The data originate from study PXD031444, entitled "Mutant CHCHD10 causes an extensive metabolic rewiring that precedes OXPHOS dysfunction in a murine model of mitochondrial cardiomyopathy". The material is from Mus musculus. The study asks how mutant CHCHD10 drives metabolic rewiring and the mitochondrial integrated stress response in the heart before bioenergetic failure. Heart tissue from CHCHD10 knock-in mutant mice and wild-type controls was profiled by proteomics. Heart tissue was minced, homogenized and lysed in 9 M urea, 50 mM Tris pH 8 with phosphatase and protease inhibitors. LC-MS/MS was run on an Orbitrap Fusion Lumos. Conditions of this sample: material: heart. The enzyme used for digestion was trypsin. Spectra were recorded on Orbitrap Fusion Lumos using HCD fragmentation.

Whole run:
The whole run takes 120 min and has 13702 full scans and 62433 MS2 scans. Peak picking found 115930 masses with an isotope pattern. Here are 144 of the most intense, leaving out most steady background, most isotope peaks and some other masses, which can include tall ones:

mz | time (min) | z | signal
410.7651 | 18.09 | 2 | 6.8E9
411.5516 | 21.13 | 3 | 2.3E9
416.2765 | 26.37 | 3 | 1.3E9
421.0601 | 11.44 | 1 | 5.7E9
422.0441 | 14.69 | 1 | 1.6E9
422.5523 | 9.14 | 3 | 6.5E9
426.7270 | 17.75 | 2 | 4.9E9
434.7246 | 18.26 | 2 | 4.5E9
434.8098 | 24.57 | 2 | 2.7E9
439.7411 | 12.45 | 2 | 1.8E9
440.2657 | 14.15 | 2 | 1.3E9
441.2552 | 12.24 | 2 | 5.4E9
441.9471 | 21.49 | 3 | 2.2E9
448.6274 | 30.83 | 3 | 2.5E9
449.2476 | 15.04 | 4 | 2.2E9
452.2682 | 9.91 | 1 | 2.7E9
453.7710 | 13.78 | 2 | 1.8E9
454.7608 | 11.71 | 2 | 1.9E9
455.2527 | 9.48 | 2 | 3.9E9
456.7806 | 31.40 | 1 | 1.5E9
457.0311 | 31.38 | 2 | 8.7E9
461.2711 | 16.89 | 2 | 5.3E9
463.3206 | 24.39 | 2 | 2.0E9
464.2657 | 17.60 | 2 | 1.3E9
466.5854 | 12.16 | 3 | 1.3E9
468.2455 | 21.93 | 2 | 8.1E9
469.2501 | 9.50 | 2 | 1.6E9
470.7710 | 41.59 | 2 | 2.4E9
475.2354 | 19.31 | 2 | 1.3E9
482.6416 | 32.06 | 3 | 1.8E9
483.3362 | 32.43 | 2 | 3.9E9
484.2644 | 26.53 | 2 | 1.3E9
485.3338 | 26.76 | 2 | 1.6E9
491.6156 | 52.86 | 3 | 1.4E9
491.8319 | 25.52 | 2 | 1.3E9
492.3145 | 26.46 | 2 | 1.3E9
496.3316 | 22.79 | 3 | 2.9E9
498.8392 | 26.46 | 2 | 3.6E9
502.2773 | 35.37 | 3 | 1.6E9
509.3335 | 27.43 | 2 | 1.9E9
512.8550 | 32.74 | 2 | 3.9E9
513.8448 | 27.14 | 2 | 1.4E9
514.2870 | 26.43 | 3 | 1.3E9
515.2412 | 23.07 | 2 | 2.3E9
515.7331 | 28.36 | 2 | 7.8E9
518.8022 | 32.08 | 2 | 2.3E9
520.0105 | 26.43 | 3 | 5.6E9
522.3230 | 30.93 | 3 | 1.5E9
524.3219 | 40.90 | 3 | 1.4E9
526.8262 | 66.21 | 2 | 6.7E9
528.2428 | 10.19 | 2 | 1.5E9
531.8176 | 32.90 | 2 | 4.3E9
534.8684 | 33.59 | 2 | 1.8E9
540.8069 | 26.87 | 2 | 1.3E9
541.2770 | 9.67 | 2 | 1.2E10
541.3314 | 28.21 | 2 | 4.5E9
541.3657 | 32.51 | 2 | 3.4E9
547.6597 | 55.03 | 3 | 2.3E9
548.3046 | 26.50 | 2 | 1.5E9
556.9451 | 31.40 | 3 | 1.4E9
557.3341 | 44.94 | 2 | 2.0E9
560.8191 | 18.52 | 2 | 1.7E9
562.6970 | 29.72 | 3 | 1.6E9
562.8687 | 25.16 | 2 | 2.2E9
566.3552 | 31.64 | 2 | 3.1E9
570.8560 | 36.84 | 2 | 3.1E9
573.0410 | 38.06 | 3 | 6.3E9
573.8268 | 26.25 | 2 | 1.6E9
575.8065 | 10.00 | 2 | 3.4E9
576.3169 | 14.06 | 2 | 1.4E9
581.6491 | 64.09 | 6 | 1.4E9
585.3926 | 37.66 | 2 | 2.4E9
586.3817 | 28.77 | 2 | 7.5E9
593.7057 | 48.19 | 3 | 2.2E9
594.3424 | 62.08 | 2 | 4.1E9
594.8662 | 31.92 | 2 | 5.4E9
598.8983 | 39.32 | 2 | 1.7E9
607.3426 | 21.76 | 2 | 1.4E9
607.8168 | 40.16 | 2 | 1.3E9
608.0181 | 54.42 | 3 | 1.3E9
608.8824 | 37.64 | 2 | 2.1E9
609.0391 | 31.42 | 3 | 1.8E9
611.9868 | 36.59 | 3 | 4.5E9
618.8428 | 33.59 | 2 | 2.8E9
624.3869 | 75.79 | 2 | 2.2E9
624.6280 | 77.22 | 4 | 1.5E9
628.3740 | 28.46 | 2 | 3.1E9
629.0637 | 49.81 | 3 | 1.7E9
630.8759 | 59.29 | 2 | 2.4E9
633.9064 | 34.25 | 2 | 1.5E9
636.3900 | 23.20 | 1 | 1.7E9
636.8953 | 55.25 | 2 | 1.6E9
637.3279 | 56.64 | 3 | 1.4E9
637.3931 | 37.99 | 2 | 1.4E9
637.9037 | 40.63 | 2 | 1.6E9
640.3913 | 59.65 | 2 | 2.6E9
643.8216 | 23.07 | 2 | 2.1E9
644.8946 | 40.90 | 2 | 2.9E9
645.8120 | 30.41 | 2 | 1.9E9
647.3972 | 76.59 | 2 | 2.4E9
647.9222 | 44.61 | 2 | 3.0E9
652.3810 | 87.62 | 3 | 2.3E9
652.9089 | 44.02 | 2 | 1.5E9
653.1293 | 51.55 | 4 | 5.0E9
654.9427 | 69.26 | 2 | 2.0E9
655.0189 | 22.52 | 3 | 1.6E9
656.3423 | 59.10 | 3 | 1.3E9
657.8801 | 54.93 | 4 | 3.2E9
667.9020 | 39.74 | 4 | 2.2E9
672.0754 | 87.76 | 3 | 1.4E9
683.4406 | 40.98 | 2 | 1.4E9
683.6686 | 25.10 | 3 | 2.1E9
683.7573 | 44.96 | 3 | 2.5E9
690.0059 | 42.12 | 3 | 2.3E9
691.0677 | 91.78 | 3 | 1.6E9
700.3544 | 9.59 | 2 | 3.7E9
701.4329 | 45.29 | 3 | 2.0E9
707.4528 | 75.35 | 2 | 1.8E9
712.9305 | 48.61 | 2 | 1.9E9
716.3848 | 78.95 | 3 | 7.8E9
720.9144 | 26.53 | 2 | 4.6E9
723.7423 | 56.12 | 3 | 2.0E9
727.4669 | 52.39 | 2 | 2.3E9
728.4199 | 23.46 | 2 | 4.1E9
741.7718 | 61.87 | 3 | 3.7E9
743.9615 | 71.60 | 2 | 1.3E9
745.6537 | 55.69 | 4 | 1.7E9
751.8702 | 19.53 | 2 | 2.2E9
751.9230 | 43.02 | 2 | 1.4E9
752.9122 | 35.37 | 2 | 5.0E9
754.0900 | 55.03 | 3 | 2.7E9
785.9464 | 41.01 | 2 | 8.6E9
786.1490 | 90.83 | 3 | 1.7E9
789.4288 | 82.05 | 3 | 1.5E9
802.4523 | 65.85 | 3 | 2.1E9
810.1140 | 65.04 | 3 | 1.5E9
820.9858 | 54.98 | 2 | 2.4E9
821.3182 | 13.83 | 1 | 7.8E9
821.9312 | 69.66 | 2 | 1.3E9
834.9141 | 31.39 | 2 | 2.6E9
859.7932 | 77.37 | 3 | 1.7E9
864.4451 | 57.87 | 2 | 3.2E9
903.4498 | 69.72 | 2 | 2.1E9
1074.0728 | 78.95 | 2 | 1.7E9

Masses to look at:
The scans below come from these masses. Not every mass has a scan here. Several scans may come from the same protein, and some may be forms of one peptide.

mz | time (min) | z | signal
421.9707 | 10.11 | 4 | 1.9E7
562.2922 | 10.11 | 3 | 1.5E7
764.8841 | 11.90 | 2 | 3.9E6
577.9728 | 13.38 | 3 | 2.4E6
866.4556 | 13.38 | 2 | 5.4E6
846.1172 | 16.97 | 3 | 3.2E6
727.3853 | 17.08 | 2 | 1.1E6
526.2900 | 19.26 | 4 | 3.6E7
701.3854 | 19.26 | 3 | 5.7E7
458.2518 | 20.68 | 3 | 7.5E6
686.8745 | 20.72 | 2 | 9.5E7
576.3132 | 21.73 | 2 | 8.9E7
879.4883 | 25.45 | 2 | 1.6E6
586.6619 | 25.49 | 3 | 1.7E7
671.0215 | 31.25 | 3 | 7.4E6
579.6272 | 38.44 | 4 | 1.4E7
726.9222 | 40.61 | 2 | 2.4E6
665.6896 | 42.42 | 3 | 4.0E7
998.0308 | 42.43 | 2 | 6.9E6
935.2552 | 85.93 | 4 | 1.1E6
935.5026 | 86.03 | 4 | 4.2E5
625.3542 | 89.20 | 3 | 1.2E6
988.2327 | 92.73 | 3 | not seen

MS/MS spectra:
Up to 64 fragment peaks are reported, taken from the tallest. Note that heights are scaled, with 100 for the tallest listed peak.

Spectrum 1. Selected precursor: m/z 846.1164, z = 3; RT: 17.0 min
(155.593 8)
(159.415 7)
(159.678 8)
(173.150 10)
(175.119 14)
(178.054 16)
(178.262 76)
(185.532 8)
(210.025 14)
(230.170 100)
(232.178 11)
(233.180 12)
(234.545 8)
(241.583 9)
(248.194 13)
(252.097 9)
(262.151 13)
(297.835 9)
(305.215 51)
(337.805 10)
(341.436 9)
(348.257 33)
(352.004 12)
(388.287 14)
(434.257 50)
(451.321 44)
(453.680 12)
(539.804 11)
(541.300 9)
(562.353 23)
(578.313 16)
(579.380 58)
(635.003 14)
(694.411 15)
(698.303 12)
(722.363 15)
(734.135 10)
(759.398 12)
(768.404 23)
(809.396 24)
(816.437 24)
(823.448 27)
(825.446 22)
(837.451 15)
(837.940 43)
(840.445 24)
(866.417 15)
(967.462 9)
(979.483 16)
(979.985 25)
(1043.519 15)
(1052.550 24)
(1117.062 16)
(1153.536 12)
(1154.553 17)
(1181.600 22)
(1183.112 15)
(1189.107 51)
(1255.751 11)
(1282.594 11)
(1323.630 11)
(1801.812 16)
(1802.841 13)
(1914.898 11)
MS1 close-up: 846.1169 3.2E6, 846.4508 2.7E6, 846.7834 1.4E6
Peak annotations: cleaved tag 305.215; b1 434.257; y1 451.321; y2-17 562.353; b3 578.313; y2 579.380; y3 694.411; b5 722.363; b6 809.396; y4 823.448; precursor-17^3 840.445; b7 866.417; b8 967.462; b14^2 979.483; b14^2 iso1 979.985; b15^2 1043.519; b10 1153.536; y5 1255.751
Best hit: (tmtpro)-EGSGSSGTGEQK(tmtpro)EDQK(tmtpro) - 0.99

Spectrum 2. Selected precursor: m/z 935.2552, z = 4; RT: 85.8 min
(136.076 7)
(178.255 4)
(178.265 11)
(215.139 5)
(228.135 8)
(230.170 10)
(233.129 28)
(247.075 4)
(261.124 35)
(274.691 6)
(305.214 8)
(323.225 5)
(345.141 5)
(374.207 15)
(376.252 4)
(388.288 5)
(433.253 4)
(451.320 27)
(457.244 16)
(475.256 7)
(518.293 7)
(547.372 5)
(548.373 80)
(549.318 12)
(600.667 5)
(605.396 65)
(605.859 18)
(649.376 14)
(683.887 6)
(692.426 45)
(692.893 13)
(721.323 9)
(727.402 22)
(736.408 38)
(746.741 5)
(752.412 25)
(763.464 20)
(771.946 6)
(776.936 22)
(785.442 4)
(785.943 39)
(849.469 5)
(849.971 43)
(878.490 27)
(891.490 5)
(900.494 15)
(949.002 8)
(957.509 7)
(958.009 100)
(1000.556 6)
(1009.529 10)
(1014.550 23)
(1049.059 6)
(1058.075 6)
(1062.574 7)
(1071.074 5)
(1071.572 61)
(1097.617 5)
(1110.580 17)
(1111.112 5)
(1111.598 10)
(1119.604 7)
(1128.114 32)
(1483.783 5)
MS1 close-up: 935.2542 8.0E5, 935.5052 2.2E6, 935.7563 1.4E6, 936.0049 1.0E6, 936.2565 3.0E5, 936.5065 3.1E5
Peak annotations: immonium Y 136.076; int LT 215.139; int VQ 228.135; int PY-28 233.129; int MD 247.075; int PY 261.124; y2^2 274.691; cleaved tag 305.214; int QTD 345.141; int LPY 374.207; b1 376.252; y1 451.320; int PYLT 475.256; y2 548.373; b4^2 549.318; y3 605.396; b5^2 605.859; b6^2 649.376; b7-18^2 683.887; y4 692.426; b7^2 692.893; int PYLTMD 721.323; b8-18^2 727.402; b8^2 736.408; y5 763.464; b9-18^2 776.936; b9^2 785.943; b10^2 849.971; y6 878.490; b11-18^2 891.490; b11^2 900.494; b12-18^2 949.002; b12^2 958.009; y7 1009.529; b13^2 1014.550; b14-18^2 1062.574; b14^2 1071.572; y8 1110.580; b15-17^2 1119.604; b15^2 1128.114; y11 1483.783
Best hit: (tmtpro)-AK(tmtpro)C(cam)ELSSSVQTDINLPYLTMDASGPK(tmtpro) - 0.99

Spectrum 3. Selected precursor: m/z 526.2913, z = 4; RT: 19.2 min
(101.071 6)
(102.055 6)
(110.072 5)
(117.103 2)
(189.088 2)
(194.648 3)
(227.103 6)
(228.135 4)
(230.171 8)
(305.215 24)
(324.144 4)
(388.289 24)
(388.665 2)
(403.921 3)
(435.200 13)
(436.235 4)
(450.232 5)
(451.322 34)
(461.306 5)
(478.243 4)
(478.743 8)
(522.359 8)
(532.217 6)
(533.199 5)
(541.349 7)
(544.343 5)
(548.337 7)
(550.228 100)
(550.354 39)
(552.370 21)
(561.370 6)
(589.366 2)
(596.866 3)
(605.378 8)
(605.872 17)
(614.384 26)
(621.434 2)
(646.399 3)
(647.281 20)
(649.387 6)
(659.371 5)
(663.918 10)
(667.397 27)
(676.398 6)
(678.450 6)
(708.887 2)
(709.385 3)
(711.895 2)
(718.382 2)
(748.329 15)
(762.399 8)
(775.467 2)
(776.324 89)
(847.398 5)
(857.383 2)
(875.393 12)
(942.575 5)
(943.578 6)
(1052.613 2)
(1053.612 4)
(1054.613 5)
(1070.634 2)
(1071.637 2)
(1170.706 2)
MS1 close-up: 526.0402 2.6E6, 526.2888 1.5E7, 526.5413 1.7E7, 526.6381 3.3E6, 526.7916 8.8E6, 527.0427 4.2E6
Peak annotations: immonium Q 101.071; immonium E 102.055; int PE 227.103; int VQ 228.135; cleaved tag 305.215; b5^2 324.144; b6^2 388.665; b3 435.200; y1 451.322; b4-18 532.217; b4-17 533.199; y4-18^2 541.349; int K(tmtpro)D 548.337; b4 550.228; y4^2 550.354; y2 552.370; int QK(tmtpro) 561.370; y5-18^2 605.378; y5-17^2 605.872; y5^2 614.384; b5 647.281; y3-18 649.387; y6^2 663.918; y3 667.397; int QK(tmtpro)D 676.398; b9^2 718.382; a6 748.329; int VQK(tmtpro)D 775.467; b6 776.324; a7 847.398; b7-18 857.383; b7 875.393
Best hit: RYDDPEVQK(tmtpro)DTK(tmtpro) - 0.99

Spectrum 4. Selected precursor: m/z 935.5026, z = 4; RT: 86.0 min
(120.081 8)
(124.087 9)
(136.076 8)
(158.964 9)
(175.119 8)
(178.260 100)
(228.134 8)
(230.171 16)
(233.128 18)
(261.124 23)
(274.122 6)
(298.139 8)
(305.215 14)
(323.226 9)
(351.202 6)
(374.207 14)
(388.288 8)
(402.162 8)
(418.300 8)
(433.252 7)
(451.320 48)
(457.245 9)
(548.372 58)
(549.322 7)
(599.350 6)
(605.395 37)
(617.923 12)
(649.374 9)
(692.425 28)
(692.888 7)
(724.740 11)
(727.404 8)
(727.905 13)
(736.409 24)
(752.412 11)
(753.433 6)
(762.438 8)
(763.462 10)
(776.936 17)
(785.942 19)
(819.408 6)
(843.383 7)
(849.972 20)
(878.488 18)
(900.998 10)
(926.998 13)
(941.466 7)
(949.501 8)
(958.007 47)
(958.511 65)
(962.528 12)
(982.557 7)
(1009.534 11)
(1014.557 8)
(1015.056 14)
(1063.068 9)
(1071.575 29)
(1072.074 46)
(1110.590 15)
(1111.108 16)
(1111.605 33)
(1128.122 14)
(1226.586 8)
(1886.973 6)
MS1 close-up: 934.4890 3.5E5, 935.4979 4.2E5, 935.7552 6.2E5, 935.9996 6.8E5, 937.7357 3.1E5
Peak annotations: immonium Y 136.076; int VQ 228.134; int PY-28 233.128; int PY 261.124; cleaved tag 305.215; int LPY 374.207; y1 451.320; y2 548.372; b4^2 549.322; y3 605.395; b6^2 649.374; y4 692.425; b7^2 692.888; b8-18^2 727.404; b8-17^2 727.905; b8^2 736.409; y5 763.462; b9-18^2 776.936; b9^2 785.942; b10^2 849.972; y6 878.488; b12-17^2 949.501; b12^2 958.007; b12^2 iso1 958.511; y7 1009.534; b13^2 1014.557; b13^2 iso1 1015.056; b14-17^2 1063.068; b14^2 1071.575; b14^2 iso1 1072.074; y8 1110.590; b15^2 1128.122
Best hit: (tmtpro)-AK(tmtpro)C(cam)ELSSSVQTDINLPYLTMDASGPK(tmtpro) via the M+1 peak - 0.75 / (tmtpro)-AK(tmtpro)C(cam)ELSSSVQTDIN(deam)LPYLTMDASGPK(tmtpro) - 0.10

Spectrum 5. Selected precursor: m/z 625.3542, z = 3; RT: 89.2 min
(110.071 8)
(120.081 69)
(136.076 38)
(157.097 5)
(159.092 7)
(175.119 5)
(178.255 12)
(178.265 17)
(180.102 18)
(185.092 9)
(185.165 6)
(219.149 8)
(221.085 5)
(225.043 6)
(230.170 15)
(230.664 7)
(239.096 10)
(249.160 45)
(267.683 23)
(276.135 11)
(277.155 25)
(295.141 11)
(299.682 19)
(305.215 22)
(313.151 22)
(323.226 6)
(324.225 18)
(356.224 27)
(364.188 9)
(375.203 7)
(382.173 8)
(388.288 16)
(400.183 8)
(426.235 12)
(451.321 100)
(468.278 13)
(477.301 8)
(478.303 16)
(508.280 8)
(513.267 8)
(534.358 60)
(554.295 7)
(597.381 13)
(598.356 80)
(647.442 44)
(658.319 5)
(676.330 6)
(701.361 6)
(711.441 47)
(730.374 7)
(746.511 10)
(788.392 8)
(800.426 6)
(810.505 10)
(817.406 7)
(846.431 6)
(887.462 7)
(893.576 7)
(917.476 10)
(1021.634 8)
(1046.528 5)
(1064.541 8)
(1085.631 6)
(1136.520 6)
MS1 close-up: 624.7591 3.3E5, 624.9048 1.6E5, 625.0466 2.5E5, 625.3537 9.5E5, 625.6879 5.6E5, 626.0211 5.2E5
Peak annotations: immonium F 120.081; immonium Y 136.076; int SP-28 157.097; int SP 185.092; a2 249.160; y2-64^2 267.683; int GAF 276.135; b2 277.155; int PSQ-18 295.141; y2^2 299.682; cleaved tag 305.215; int PSQ 313.151; y3-64^2 324.225; y3^2 356.224; b3 364.188; int GAFV 375.203; int SPSQ 400.183; int PSQI 426.235; y1 451.321; y2-64 534.358; int PSQIGA 554.295; y2 598.356; y3-64 647.442; b6-18 658.319; b6 676.330; y3 711.441; y4-64 746.511; y4 810.505; b8 846.431; y5-64 893.576; b9 917.476; y7-64 1021.634; b10-18 1046.528; b10 1064.541; y7 1085.631
Best hit: LYSPSQIGAFVLM(ox)K(tmtpro) - 0.99

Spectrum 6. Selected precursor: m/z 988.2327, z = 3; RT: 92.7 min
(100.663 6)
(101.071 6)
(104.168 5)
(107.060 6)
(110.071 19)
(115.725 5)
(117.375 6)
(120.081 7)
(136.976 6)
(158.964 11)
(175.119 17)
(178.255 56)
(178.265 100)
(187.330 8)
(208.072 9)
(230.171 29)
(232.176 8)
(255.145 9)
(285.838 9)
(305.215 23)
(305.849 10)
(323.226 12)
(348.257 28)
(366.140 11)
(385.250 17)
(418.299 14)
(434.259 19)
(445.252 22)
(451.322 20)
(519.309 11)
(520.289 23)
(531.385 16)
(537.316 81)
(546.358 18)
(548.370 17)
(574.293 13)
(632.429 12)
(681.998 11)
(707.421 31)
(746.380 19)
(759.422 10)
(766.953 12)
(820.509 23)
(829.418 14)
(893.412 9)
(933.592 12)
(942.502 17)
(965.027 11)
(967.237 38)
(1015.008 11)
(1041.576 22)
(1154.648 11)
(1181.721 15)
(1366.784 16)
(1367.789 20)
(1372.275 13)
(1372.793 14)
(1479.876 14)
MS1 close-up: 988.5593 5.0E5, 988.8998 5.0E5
Peak annotations: immonium Q 101.071; immonium F 120.081; y1 175.119; y2-17 255.145; cleaved tag 305.215; b1 434.259; y5-17 520.289; y5 537.316; y7 707.421; y8 820.509; y9 933.592; b12^2 965.027; y11 1181.721; y13 1366.784; y13 iso1 1367.789; y14 1479.876
Best hit: (tmtpro)-EM(ox)AGDNK(tmtpro)LLGQFTLIGIPPAPR - 0.90

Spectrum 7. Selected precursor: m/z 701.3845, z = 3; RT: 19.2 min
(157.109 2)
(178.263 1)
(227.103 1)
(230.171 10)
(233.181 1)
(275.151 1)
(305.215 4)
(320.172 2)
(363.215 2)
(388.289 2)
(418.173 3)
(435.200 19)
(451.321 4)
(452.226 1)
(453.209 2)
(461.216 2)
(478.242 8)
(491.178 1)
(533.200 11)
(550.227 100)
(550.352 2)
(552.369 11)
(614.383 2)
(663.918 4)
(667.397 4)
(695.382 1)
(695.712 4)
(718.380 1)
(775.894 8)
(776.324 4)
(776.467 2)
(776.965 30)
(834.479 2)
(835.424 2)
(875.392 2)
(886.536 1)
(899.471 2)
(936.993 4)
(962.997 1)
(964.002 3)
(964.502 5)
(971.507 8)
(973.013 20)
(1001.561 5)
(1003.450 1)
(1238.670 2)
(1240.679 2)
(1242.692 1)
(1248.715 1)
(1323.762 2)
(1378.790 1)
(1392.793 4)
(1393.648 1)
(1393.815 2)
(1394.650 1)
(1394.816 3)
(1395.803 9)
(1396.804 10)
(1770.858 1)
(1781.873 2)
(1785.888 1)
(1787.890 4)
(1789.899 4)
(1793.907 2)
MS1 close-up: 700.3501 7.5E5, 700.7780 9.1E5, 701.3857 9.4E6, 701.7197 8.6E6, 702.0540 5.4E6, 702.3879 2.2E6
The same neutral mass as scan 3, at another charge and at about the same time. Recurring here: that scan's b7, b9^2, y1, y2, y3, y4^2, y5^2 and y6^2.
Peak annotations: int PE 227.103; cleaved tag 305.215; b2 320.172; b3-17 418.173; b3 435.200; y1 451.321; int YDDP 491.178; b4-17 533.200; b4 550.227; y4^2 550.352; y2 552.369; y5^2 614.383; y6^2 663.918; y3 667.397; precursor-18^3 695.382; precursor-17^3 695.712; b9^2 718.380; b10^2 775.894; b6 776.324; y8^2 776.965; y9^2 834.479; b7 875.392; int PEVQK(tmtpro) 886.536; int PEVQK(tmtpro)D 1001.561; b8 1003.450
Best hit: RYDDPEVQK(tmtpro)DTK(tmtpro) - 0.99

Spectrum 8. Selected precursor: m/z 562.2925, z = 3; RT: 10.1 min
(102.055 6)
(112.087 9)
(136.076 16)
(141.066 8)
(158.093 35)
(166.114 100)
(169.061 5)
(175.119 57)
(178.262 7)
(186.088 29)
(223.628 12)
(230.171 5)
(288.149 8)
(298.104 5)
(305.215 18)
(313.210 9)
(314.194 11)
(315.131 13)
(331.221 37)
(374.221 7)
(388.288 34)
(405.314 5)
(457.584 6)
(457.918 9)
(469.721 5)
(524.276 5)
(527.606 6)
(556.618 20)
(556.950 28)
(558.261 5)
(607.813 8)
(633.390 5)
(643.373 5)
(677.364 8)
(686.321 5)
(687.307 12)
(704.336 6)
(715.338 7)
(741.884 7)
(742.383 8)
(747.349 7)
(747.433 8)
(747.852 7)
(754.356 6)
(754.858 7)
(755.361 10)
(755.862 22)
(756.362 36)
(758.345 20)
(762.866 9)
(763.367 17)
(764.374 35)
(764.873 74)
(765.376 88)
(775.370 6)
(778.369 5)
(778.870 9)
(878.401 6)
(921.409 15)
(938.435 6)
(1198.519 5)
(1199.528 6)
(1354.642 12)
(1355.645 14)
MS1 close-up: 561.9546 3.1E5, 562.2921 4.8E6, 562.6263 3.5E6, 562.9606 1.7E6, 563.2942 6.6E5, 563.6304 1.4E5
Peak annotations: immonium E 102.055; immonium R-17 112.087; immonium Y 136.076; a2 158.093; y2^2 166.114; b2-17 169.061; y1 175.119; b2 186.088; y3^2 223.628; y4^2 288.149; b3-17 298.104; cleaved tag 305.215; y2-18 313.210; y2-17 314.194; b3 315.131; y2 331.221; b4^2 374.221; y8^3 457.584; y8^3 iso1 457.918; y7^2 469.721; y10^3 524.276; precursor-17^3 556.618; precursor-17^3 iso1 556.950; y4-17 558.261; int AEK(tmtpro) 633.390; y8-17^2 677.364; y5-18 686.321; y5-17 687.307; y5 704.336; y9-17^2 741.884; y9-17^2 iso1 742.383; b4 747.433; y6-17 758.345; y6 775.370; y7-17 921.409; y7 938.435; b9 1354.642; b9 iso1 1355.645
Best hit: NAEK(tmtpro)YAEEDRR - 0.99

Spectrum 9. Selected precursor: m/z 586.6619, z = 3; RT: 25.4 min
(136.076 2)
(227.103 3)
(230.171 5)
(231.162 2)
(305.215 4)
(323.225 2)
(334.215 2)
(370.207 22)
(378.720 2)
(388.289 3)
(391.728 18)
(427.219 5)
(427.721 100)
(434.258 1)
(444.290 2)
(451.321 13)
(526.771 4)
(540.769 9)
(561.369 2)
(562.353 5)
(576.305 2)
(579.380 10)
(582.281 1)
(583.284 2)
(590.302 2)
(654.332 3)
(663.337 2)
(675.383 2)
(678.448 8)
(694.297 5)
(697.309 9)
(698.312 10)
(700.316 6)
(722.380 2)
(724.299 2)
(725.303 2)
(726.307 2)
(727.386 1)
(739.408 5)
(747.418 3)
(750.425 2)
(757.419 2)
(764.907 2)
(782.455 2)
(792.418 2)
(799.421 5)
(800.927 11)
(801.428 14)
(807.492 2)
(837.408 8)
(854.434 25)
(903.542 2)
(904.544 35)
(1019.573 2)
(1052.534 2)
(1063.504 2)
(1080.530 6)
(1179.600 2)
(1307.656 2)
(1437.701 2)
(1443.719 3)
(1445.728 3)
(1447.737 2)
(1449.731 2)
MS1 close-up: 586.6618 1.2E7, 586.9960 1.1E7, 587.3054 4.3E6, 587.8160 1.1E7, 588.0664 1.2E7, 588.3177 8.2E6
Peak annotations: immonium Y 136.076; int PE 227.103; b1^2 231.162; cleaved tag 305.215; b3^2 370.207; b4^2 427.721; y1 451.321; b6^2 540.769; y2-18 561.369; y2-17 562.353; y2 579.380; b7^2 590.302; b8^2 654.332; y3 678.448; b3-17 722.380; b3 739.408; y4 807.492; b4-17 837.408; b4 854.434; y5 904.544; y6 1019.573; a6 1052.534; b6-17 1063.504; b6 1080.530; b7 1179.600; b8 1307.656
Best hit: (tmtpro)-RYDDPEVQK(tmtpro) - 0.99

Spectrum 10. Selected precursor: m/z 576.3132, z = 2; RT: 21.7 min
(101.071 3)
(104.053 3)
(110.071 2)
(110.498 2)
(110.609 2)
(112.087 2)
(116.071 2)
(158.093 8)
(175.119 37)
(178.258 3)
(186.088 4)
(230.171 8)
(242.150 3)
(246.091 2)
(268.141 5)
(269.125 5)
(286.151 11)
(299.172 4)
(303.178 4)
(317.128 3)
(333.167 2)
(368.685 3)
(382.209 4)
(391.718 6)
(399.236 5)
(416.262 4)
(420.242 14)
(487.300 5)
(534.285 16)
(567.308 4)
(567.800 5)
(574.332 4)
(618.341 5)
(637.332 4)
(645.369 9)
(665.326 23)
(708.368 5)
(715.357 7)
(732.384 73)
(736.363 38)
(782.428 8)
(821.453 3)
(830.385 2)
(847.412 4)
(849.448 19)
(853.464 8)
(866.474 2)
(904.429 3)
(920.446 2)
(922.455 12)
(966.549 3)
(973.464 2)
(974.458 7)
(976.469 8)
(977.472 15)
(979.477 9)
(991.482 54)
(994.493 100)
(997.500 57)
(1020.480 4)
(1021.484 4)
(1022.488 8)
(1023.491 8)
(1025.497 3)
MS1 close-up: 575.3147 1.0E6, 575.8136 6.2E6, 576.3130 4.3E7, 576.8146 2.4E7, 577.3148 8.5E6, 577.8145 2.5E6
Peak annotations: immonium Q 101.071; immonium M 104.053; immonium R-17 112.087; y1-17 158.093; y1 175.119; int LQ 242.150; int NM 246.091; y2-17 286.151; y2 303.178; int NMA 317.128; y3-17 399.236; y3 416.262; b1 420.242; y4 487.300; b2 534.285; precursor-18^2 567.308; precursor-17^2 567.800; y5 618.341; a3 637.332; b3 665.326; a4 708.368; y6-17 715.357; y6 732.384; b4 736.363; a5 821.453; b5 849.448
Best hit: (tmtpro)-DNMALQR - 0.99

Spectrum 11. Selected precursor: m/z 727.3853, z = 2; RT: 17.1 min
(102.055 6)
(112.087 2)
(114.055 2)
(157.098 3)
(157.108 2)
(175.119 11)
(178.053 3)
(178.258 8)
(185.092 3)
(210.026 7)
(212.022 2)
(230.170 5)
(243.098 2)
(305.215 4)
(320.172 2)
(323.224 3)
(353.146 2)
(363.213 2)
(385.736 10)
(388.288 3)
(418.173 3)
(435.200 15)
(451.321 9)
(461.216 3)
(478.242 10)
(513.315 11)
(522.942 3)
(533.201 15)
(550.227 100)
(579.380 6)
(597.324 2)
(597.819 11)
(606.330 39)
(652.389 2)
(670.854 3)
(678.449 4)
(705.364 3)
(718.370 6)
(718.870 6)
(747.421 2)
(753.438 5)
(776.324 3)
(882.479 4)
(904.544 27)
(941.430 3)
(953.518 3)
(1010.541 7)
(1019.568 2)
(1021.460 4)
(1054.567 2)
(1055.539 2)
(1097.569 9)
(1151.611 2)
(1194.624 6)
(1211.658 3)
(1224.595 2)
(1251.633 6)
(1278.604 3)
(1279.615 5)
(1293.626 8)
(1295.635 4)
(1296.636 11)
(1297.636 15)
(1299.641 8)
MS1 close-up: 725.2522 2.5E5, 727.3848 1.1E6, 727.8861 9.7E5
Compared with scan 9, this peptide measures about 304.21 Da lighter. Shared peaks include that scan's y1, y2, y3, y5 and y6. Moved by the same mass: that scan's b3 to 435.200, b4 to 550.227, b6 to 776.324.
Peak annotations: immonium E 102.055; immonium R-17 112.087; cleaved tag 305.215; b2 320.172; b3-17 418.173; b3 435.200; y1 451.321; b4-17 533.201; b4 550.227; y2 579.380; y3 678.449; precursor-17^2 718.870; b6 776.324; y5 904.544; y6 1019.568
Best hit: RYDDPEVQK(tmtpro) - 0.99

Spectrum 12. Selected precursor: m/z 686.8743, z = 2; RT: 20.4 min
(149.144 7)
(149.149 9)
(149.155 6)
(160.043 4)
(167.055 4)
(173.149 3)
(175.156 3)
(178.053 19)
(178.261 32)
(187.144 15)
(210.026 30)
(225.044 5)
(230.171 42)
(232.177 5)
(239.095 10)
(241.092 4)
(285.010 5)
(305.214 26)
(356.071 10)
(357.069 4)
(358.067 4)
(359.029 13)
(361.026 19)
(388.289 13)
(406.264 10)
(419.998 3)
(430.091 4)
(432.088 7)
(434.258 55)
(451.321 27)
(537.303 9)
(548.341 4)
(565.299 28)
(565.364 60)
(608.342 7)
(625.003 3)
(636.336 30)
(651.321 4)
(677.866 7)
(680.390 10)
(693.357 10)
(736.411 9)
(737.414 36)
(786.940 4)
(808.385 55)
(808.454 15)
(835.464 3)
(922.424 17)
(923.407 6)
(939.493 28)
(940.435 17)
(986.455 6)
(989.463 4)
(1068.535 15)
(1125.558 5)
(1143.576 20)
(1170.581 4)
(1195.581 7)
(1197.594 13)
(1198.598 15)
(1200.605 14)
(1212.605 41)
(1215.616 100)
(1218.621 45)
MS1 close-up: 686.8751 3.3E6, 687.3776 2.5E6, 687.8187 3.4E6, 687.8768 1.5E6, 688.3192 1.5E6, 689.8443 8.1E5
Peak annotations: cleaved tag 305.214; a1 406.264; b1 434.258; y1 451.321; a2 537.303; y2-17 548.341; b2 565.299; y2 565.364; a3 608.342; b3 636.336; precursor-18^2 677.866; y3 680.390; b4 693.357; y4 737.414; b5 808.385; y5 808.454; b6 922.424; y6 939.493
Best hit: (tmtpro)-EMAGDNK(tmtpro) - 0.99

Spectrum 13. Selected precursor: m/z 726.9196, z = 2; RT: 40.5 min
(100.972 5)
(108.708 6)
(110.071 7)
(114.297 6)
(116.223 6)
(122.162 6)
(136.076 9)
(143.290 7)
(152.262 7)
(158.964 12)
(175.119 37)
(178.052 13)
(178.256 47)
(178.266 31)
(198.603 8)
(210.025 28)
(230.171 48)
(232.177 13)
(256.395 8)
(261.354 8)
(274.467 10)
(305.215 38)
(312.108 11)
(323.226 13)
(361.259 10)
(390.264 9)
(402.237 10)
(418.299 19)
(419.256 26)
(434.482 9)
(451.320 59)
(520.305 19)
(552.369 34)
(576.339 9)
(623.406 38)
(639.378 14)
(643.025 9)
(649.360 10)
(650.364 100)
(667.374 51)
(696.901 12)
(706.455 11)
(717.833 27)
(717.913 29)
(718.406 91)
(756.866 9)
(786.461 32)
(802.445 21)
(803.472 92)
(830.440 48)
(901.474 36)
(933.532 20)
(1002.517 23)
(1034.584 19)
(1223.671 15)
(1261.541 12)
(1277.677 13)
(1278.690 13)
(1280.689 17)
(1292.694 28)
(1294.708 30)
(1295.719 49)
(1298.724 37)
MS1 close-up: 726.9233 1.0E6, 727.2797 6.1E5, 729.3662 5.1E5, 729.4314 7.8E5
Peak annotations: immonium Y 136.076; cleaved tag 305.215; b1 419.256; y1 451.320; b2 520.305; y2 552.369; y3 623.406; a3 639.378; b3-18 649.360; b3 667.374; precursor-18^2 717.913; precursor-17^2 718.406; y4 786.461; a4 802.445; b4 830.440; b5 901.474; y5 933.532; b6 1002.517; y6 1034.584
Best hit: (tmtpro)-NTFYATK(tmtpro) - 0.99

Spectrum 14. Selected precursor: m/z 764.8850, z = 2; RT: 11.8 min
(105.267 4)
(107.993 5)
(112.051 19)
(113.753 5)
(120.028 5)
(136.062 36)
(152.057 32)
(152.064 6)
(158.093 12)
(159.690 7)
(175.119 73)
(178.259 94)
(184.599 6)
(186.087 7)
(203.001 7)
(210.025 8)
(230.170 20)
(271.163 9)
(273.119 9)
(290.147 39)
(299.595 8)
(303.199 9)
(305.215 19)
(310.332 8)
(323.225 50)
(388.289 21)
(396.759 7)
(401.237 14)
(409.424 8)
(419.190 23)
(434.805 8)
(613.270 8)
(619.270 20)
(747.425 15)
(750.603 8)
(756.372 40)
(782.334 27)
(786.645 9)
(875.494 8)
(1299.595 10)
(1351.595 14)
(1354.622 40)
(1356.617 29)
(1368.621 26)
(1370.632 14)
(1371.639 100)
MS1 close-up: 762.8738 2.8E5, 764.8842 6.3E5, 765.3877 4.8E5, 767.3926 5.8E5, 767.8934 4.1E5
Against scan 8, the neutral mass is about 156.10 Da lighter. Shared peaks include scan 8's b2, b4 and y1. Shifted by that mass: that scan's y6 to 619.270 (y5 here), y7 to 782.334 (y6 here).
Peak annotations: a2 158.093; y1 175.119; b2 186.087; y2-17 273.119; y2 290.147; cleaved tag 305.215; y3 419.190; y5 619.270; b4 747.425; precursor-17^2 756.372; y6 782.334
Best hit: NAEK(tmtpro)YAEEDR - 0.99

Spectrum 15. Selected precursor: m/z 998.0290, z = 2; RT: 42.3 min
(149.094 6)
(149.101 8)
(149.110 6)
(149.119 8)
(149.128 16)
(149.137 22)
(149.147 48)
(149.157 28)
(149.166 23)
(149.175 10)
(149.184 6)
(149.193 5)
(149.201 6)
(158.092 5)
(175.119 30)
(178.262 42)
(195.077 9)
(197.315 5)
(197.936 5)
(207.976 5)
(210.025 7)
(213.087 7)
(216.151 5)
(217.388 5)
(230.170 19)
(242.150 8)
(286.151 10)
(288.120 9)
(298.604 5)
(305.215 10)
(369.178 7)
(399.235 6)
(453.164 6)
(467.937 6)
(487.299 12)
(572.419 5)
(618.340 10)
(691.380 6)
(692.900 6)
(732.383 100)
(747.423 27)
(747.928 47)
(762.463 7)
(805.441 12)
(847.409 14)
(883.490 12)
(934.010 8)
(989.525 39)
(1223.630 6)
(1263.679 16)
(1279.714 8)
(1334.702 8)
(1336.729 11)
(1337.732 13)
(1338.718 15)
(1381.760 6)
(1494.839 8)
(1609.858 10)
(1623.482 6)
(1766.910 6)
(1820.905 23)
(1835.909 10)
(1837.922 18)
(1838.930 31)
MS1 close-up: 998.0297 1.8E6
Compared with scan 10, this peptide measures about 843.43 Da heavier. Shared peaks include scan 10's y1, y4, y5 and y6. Moved by the same mass: scan 10's b1 to 1263.679 (b9 here).
Peak annotations: y1-17 158.092; y1 175.119; b2-18 213.087; y2-17 286.151; b3 288.120; cleaved tag 305.215; b4-18 369.178; y3-17 399.235; y4 487.299; y5 618.340; y6 732.383; y10^2 747.423; y10^2 iso1 747.928; int DLTK(tmtpro) 762.463; y7 847.409; precursor-17^2 989.525; b9 1263.679; y8 1279.714
Best hit: ETGVDLTK(tmtpro)DNMALQR - 0.99

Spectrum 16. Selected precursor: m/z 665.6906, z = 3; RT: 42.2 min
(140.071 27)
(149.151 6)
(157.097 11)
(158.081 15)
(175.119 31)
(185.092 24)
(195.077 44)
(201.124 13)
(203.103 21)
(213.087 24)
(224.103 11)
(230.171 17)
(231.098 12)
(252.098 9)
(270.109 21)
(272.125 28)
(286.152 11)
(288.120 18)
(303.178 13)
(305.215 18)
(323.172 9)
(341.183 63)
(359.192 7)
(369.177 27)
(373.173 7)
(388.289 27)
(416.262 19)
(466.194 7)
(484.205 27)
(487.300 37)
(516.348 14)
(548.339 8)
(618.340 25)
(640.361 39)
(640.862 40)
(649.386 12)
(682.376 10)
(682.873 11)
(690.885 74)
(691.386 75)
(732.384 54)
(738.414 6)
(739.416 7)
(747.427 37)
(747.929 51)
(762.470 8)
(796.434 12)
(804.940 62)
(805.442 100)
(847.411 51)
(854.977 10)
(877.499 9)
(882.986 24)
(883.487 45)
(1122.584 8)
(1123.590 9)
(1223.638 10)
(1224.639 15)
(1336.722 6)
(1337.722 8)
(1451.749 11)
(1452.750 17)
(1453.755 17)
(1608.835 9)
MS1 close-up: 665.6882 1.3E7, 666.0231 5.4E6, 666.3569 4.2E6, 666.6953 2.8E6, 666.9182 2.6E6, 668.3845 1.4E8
The same neutral mass as scan 15, in a different charge state and at about the same time. Recurring here: that scan's b3, y1, y4, y5, y6, y7 and y10^2.
Peak annotations: int GV 157.097; y1 175.119; a2 203.103; b2-18 213.087; b2 231.098; b3-18 270.109; int GVD 272.125; y2-17 286.152; b3 288.120; y2 303.178; cleaved tag 305.215; b4-18 369.177; int TGVD 373.173; y3 416.262; b5-18 484.205; y4 487.300; int K(tmtpro)D 548.339; y5 618.340; y8^2 640.361; y8^2 iso1 640.862; int TK(tmtpro)D 649.386; y9-17^2 682.376; y9-17^2 iso1 682.873; y9^2 690.885; y9^2 iso1 691.386; y6 732.384; y10^2 747.427; y10^2 iso1 747.929; int DLTK(tmtpro) 762.470; y11-17^2 796.434; y11^2 804.940; y11^2 iso1 805.442; y7 847.411; y13^2 882.986; y13^2 iso1 883.487
Best hit: ETGVDLTK(tmtpro)DNMALQR - 0.99

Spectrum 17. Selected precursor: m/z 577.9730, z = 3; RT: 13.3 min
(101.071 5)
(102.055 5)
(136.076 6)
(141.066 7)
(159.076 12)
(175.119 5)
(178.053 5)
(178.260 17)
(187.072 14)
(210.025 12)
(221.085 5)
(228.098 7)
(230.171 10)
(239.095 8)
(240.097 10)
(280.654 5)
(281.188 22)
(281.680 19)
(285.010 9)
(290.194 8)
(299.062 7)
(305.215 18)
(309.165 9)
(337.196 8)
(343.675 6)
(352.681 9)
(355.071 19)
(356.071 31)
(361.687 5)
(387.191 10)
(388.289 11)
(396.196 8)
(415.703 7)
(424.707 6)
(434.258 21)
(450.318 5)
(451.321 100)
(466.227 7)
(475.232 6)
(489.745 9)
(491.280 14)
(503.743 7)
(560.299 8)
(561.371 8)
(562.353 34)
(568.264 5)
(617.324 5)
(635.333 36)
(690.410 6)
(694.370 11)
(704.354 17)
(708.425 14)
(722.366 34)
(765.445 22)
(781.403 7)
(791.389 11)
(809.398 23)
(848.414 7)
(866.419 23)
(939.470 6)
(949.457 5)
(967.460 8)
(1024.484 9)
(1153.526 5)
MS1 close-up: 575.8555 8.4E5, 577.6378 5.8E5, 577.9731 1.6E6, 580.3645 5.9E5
Relative to scan 1, this peptide measures about 804.43 Da lighter. Recurring here: that scan's b1, b5, b6, b7, b8, b10 and y1.
Peak annotations: immonium Q 101.071; immonium E 102.055; int GT-18 141.066; int GT 159.076; int GE 187.072; y2-17^2 281.680; y2^2 290.194; cleaved tag 305.215; b1 434.258; y1 451.321; b2 491.280; b3-18 560.299; y2-18 561.371; y2-17 562.353; b4-18 617.324; b4 635.333; y3-18 690.410; a5 694.370; b5-18 704.354; y3 708.425; b5 722.366; y4 765.445; a6 781.403; b6-18 791.389; b6 809.398; b7-18 848.414; b7 866.419; a8 939.470; b8-18 949.457; b8 967.460; b9 1024.484; b10 1153.526
Best hit: (tmtpro)-EGSGSSGTGEQK(tmtpro) - 0.99

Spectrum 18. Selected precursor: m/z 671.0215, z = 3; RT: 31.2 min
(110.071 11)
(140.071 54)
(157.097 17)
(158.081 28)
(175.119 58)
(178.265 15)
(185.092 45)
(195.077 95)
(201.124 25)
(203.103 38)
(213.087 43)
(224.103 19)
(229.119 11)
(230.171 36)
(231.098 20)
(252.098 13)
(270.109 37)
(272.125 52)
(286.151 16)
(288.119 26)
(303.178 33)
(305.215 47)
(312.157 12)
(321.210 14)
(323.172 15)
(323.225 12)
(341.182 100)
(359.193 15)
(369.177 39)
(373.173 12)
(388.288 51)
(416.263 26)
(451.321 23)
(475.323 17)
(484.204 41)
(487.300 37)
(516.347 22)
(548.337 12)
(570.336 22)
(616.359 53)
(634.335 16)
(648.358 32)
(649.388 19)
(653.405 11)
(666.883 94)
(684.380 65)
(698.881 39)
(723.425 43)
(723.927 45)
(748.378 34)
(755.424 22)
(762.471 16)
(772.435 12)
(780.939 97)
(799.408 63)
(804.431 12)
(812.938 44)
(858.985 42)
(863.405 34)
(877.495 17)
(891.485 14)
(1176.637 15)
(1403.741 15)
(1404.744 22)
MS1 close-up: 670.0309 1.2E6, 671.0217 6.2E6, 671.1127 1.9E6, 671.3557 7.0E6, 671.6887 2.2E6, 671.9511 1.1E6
Against scan 16, the neutral mass is about 15.99 Da heavier. Shared peaks include that scan's b2, b3, y1, y2, y3 and y4. Shifted by that mass, divided by the ion's charge: that scan's y5 to 634.335, y6 to 748.378, y7 to 863.405, y8^2 to 648.358, y9^2 to 698.881.
Peak annotations: y1 175.119; a2 203.103; b2-18 213.087; b2 231.098; b3-18 270.109; int GVD 272.125; y2-17 286.151; b3 288.119; y2 303.178; cleaved tag 305.215; b4-18 369.177; int TGVD 373.173; y3 416.263; b5-18 484.204; y4 487.300; y5-64 570.336; y8-64^2 616.359; y5 634.335; y8^2 648.358; int TK(tmtpro)D 649.388; y9-64^2 666.883; y6-64 684.380; y9^2 698.881; y10-64^2 723.425; y10-64^2 iso1 723.927; y6 748.378; y10^2 755.424; int DLTK(tmtpro) 762.471; y11-64^2 780.939; y7-64 799.408; y11-17^2 804.431; y11^2 812.938; y7 863.405
Best hit: ETGVDLTK(tmtpro)DNM(ox)ALQR - 0.99

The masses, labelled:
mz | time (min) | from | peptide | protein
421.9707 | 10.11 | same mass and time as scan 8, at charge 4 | NAEK(tmtpro)YAEEDRR | Hspa9
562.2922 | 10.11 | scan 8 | NAEK(tmtpro)YAEEDRR | Hspa9
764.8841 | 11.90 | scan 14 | NAEK(tmtpro)YAEEDR | Hspa9
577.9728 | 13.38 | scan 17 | (tmtpro)-EGSGSSGTGEQK(tmtpro) | Hspa9
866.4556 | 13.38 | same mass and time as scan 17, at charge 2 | (tmtpro)-EGSGSSGTGEQK(tmtpro) | Hspa9
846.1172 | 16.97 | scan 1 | (tmtpro)-EGSGSSGTGEQK(tmtpro)EDQK(tmtpro) | Hspa9
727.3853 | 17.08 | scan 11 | RYDDPEVQK(tmtpro) | Hspa9
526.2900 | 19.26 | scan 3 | RYDDPEVQK(tmtpro)DTK(tmtpro) | Hspa9
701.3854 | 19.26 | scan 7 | RYDDPEVQK(tmtpro)DTK(tmtpro) | Hspa9
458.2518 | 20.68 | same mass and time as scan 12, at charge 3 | (tmtpro)-EMAGDNK(tmtpro) | Hspa9
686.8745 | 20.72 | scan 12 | (tmtpro)-EMAGDNK(tmtpro) | Hspa9
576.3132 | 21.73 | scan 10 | (tmtpro)-DNMALQR | Hspa9
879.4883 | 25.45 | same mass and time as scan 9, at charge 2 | (tmtpro)-RYDDPEVQK(tmtpro) | Hspa9
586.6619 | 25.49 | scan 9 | (tmtpro)-RYDDPEVQK(tmtpro) | Hspa9
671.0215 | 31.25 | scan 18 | ETGVDLTK(tmtpro)DNM(ox)ALQR | Hspa9
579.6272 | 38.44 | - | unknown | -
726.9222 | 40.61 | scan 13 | (tmtpro)-NTFYATK(tmtpro) | Hspa9
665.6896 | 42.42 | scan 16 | ETGVDLTK(tmtpro)DNMALQR | Hspa9
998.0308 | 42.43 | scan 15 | ETGVDLTK(tmtpro)DNMALQR | Hspa9
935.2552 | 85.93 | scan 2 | (tmtpro)-AK(tmtpro)C(cam)ELSSSVQTDINLPYLTMDASGPK(tmtpro) | Hspa9
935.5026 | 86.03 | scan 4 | (tmtpro)-AK(tmtpro)C(cam)ELSSSVQTDINLPYLTMDASGPK(tmtpro) via the M+1 peak (modification uncertain) | Hspa9
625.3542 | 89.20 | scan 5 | LYSPSQIGAFVLM(ox)K(tmtpro) | Hspa9
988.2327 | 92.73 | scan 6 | (tmtpro)-EM(ox)AGDNK(tmtpro)LLGQFTLIGIPPAPR | Hspa9

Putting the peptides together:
- Scans 1, 2, 3, 4, 5, 6, 7, 8, 9, 10, 11, 12, 13, 14, 15, 16, 17 and 18: 13 peptides of Stress-70 protein, mitochondrial (Hspa9, P38647). These scans cover residues 115-121, 127-138, 160-173, 293-307, 315-340, 492-513, 564-574 and 660-675 of its 679 residues.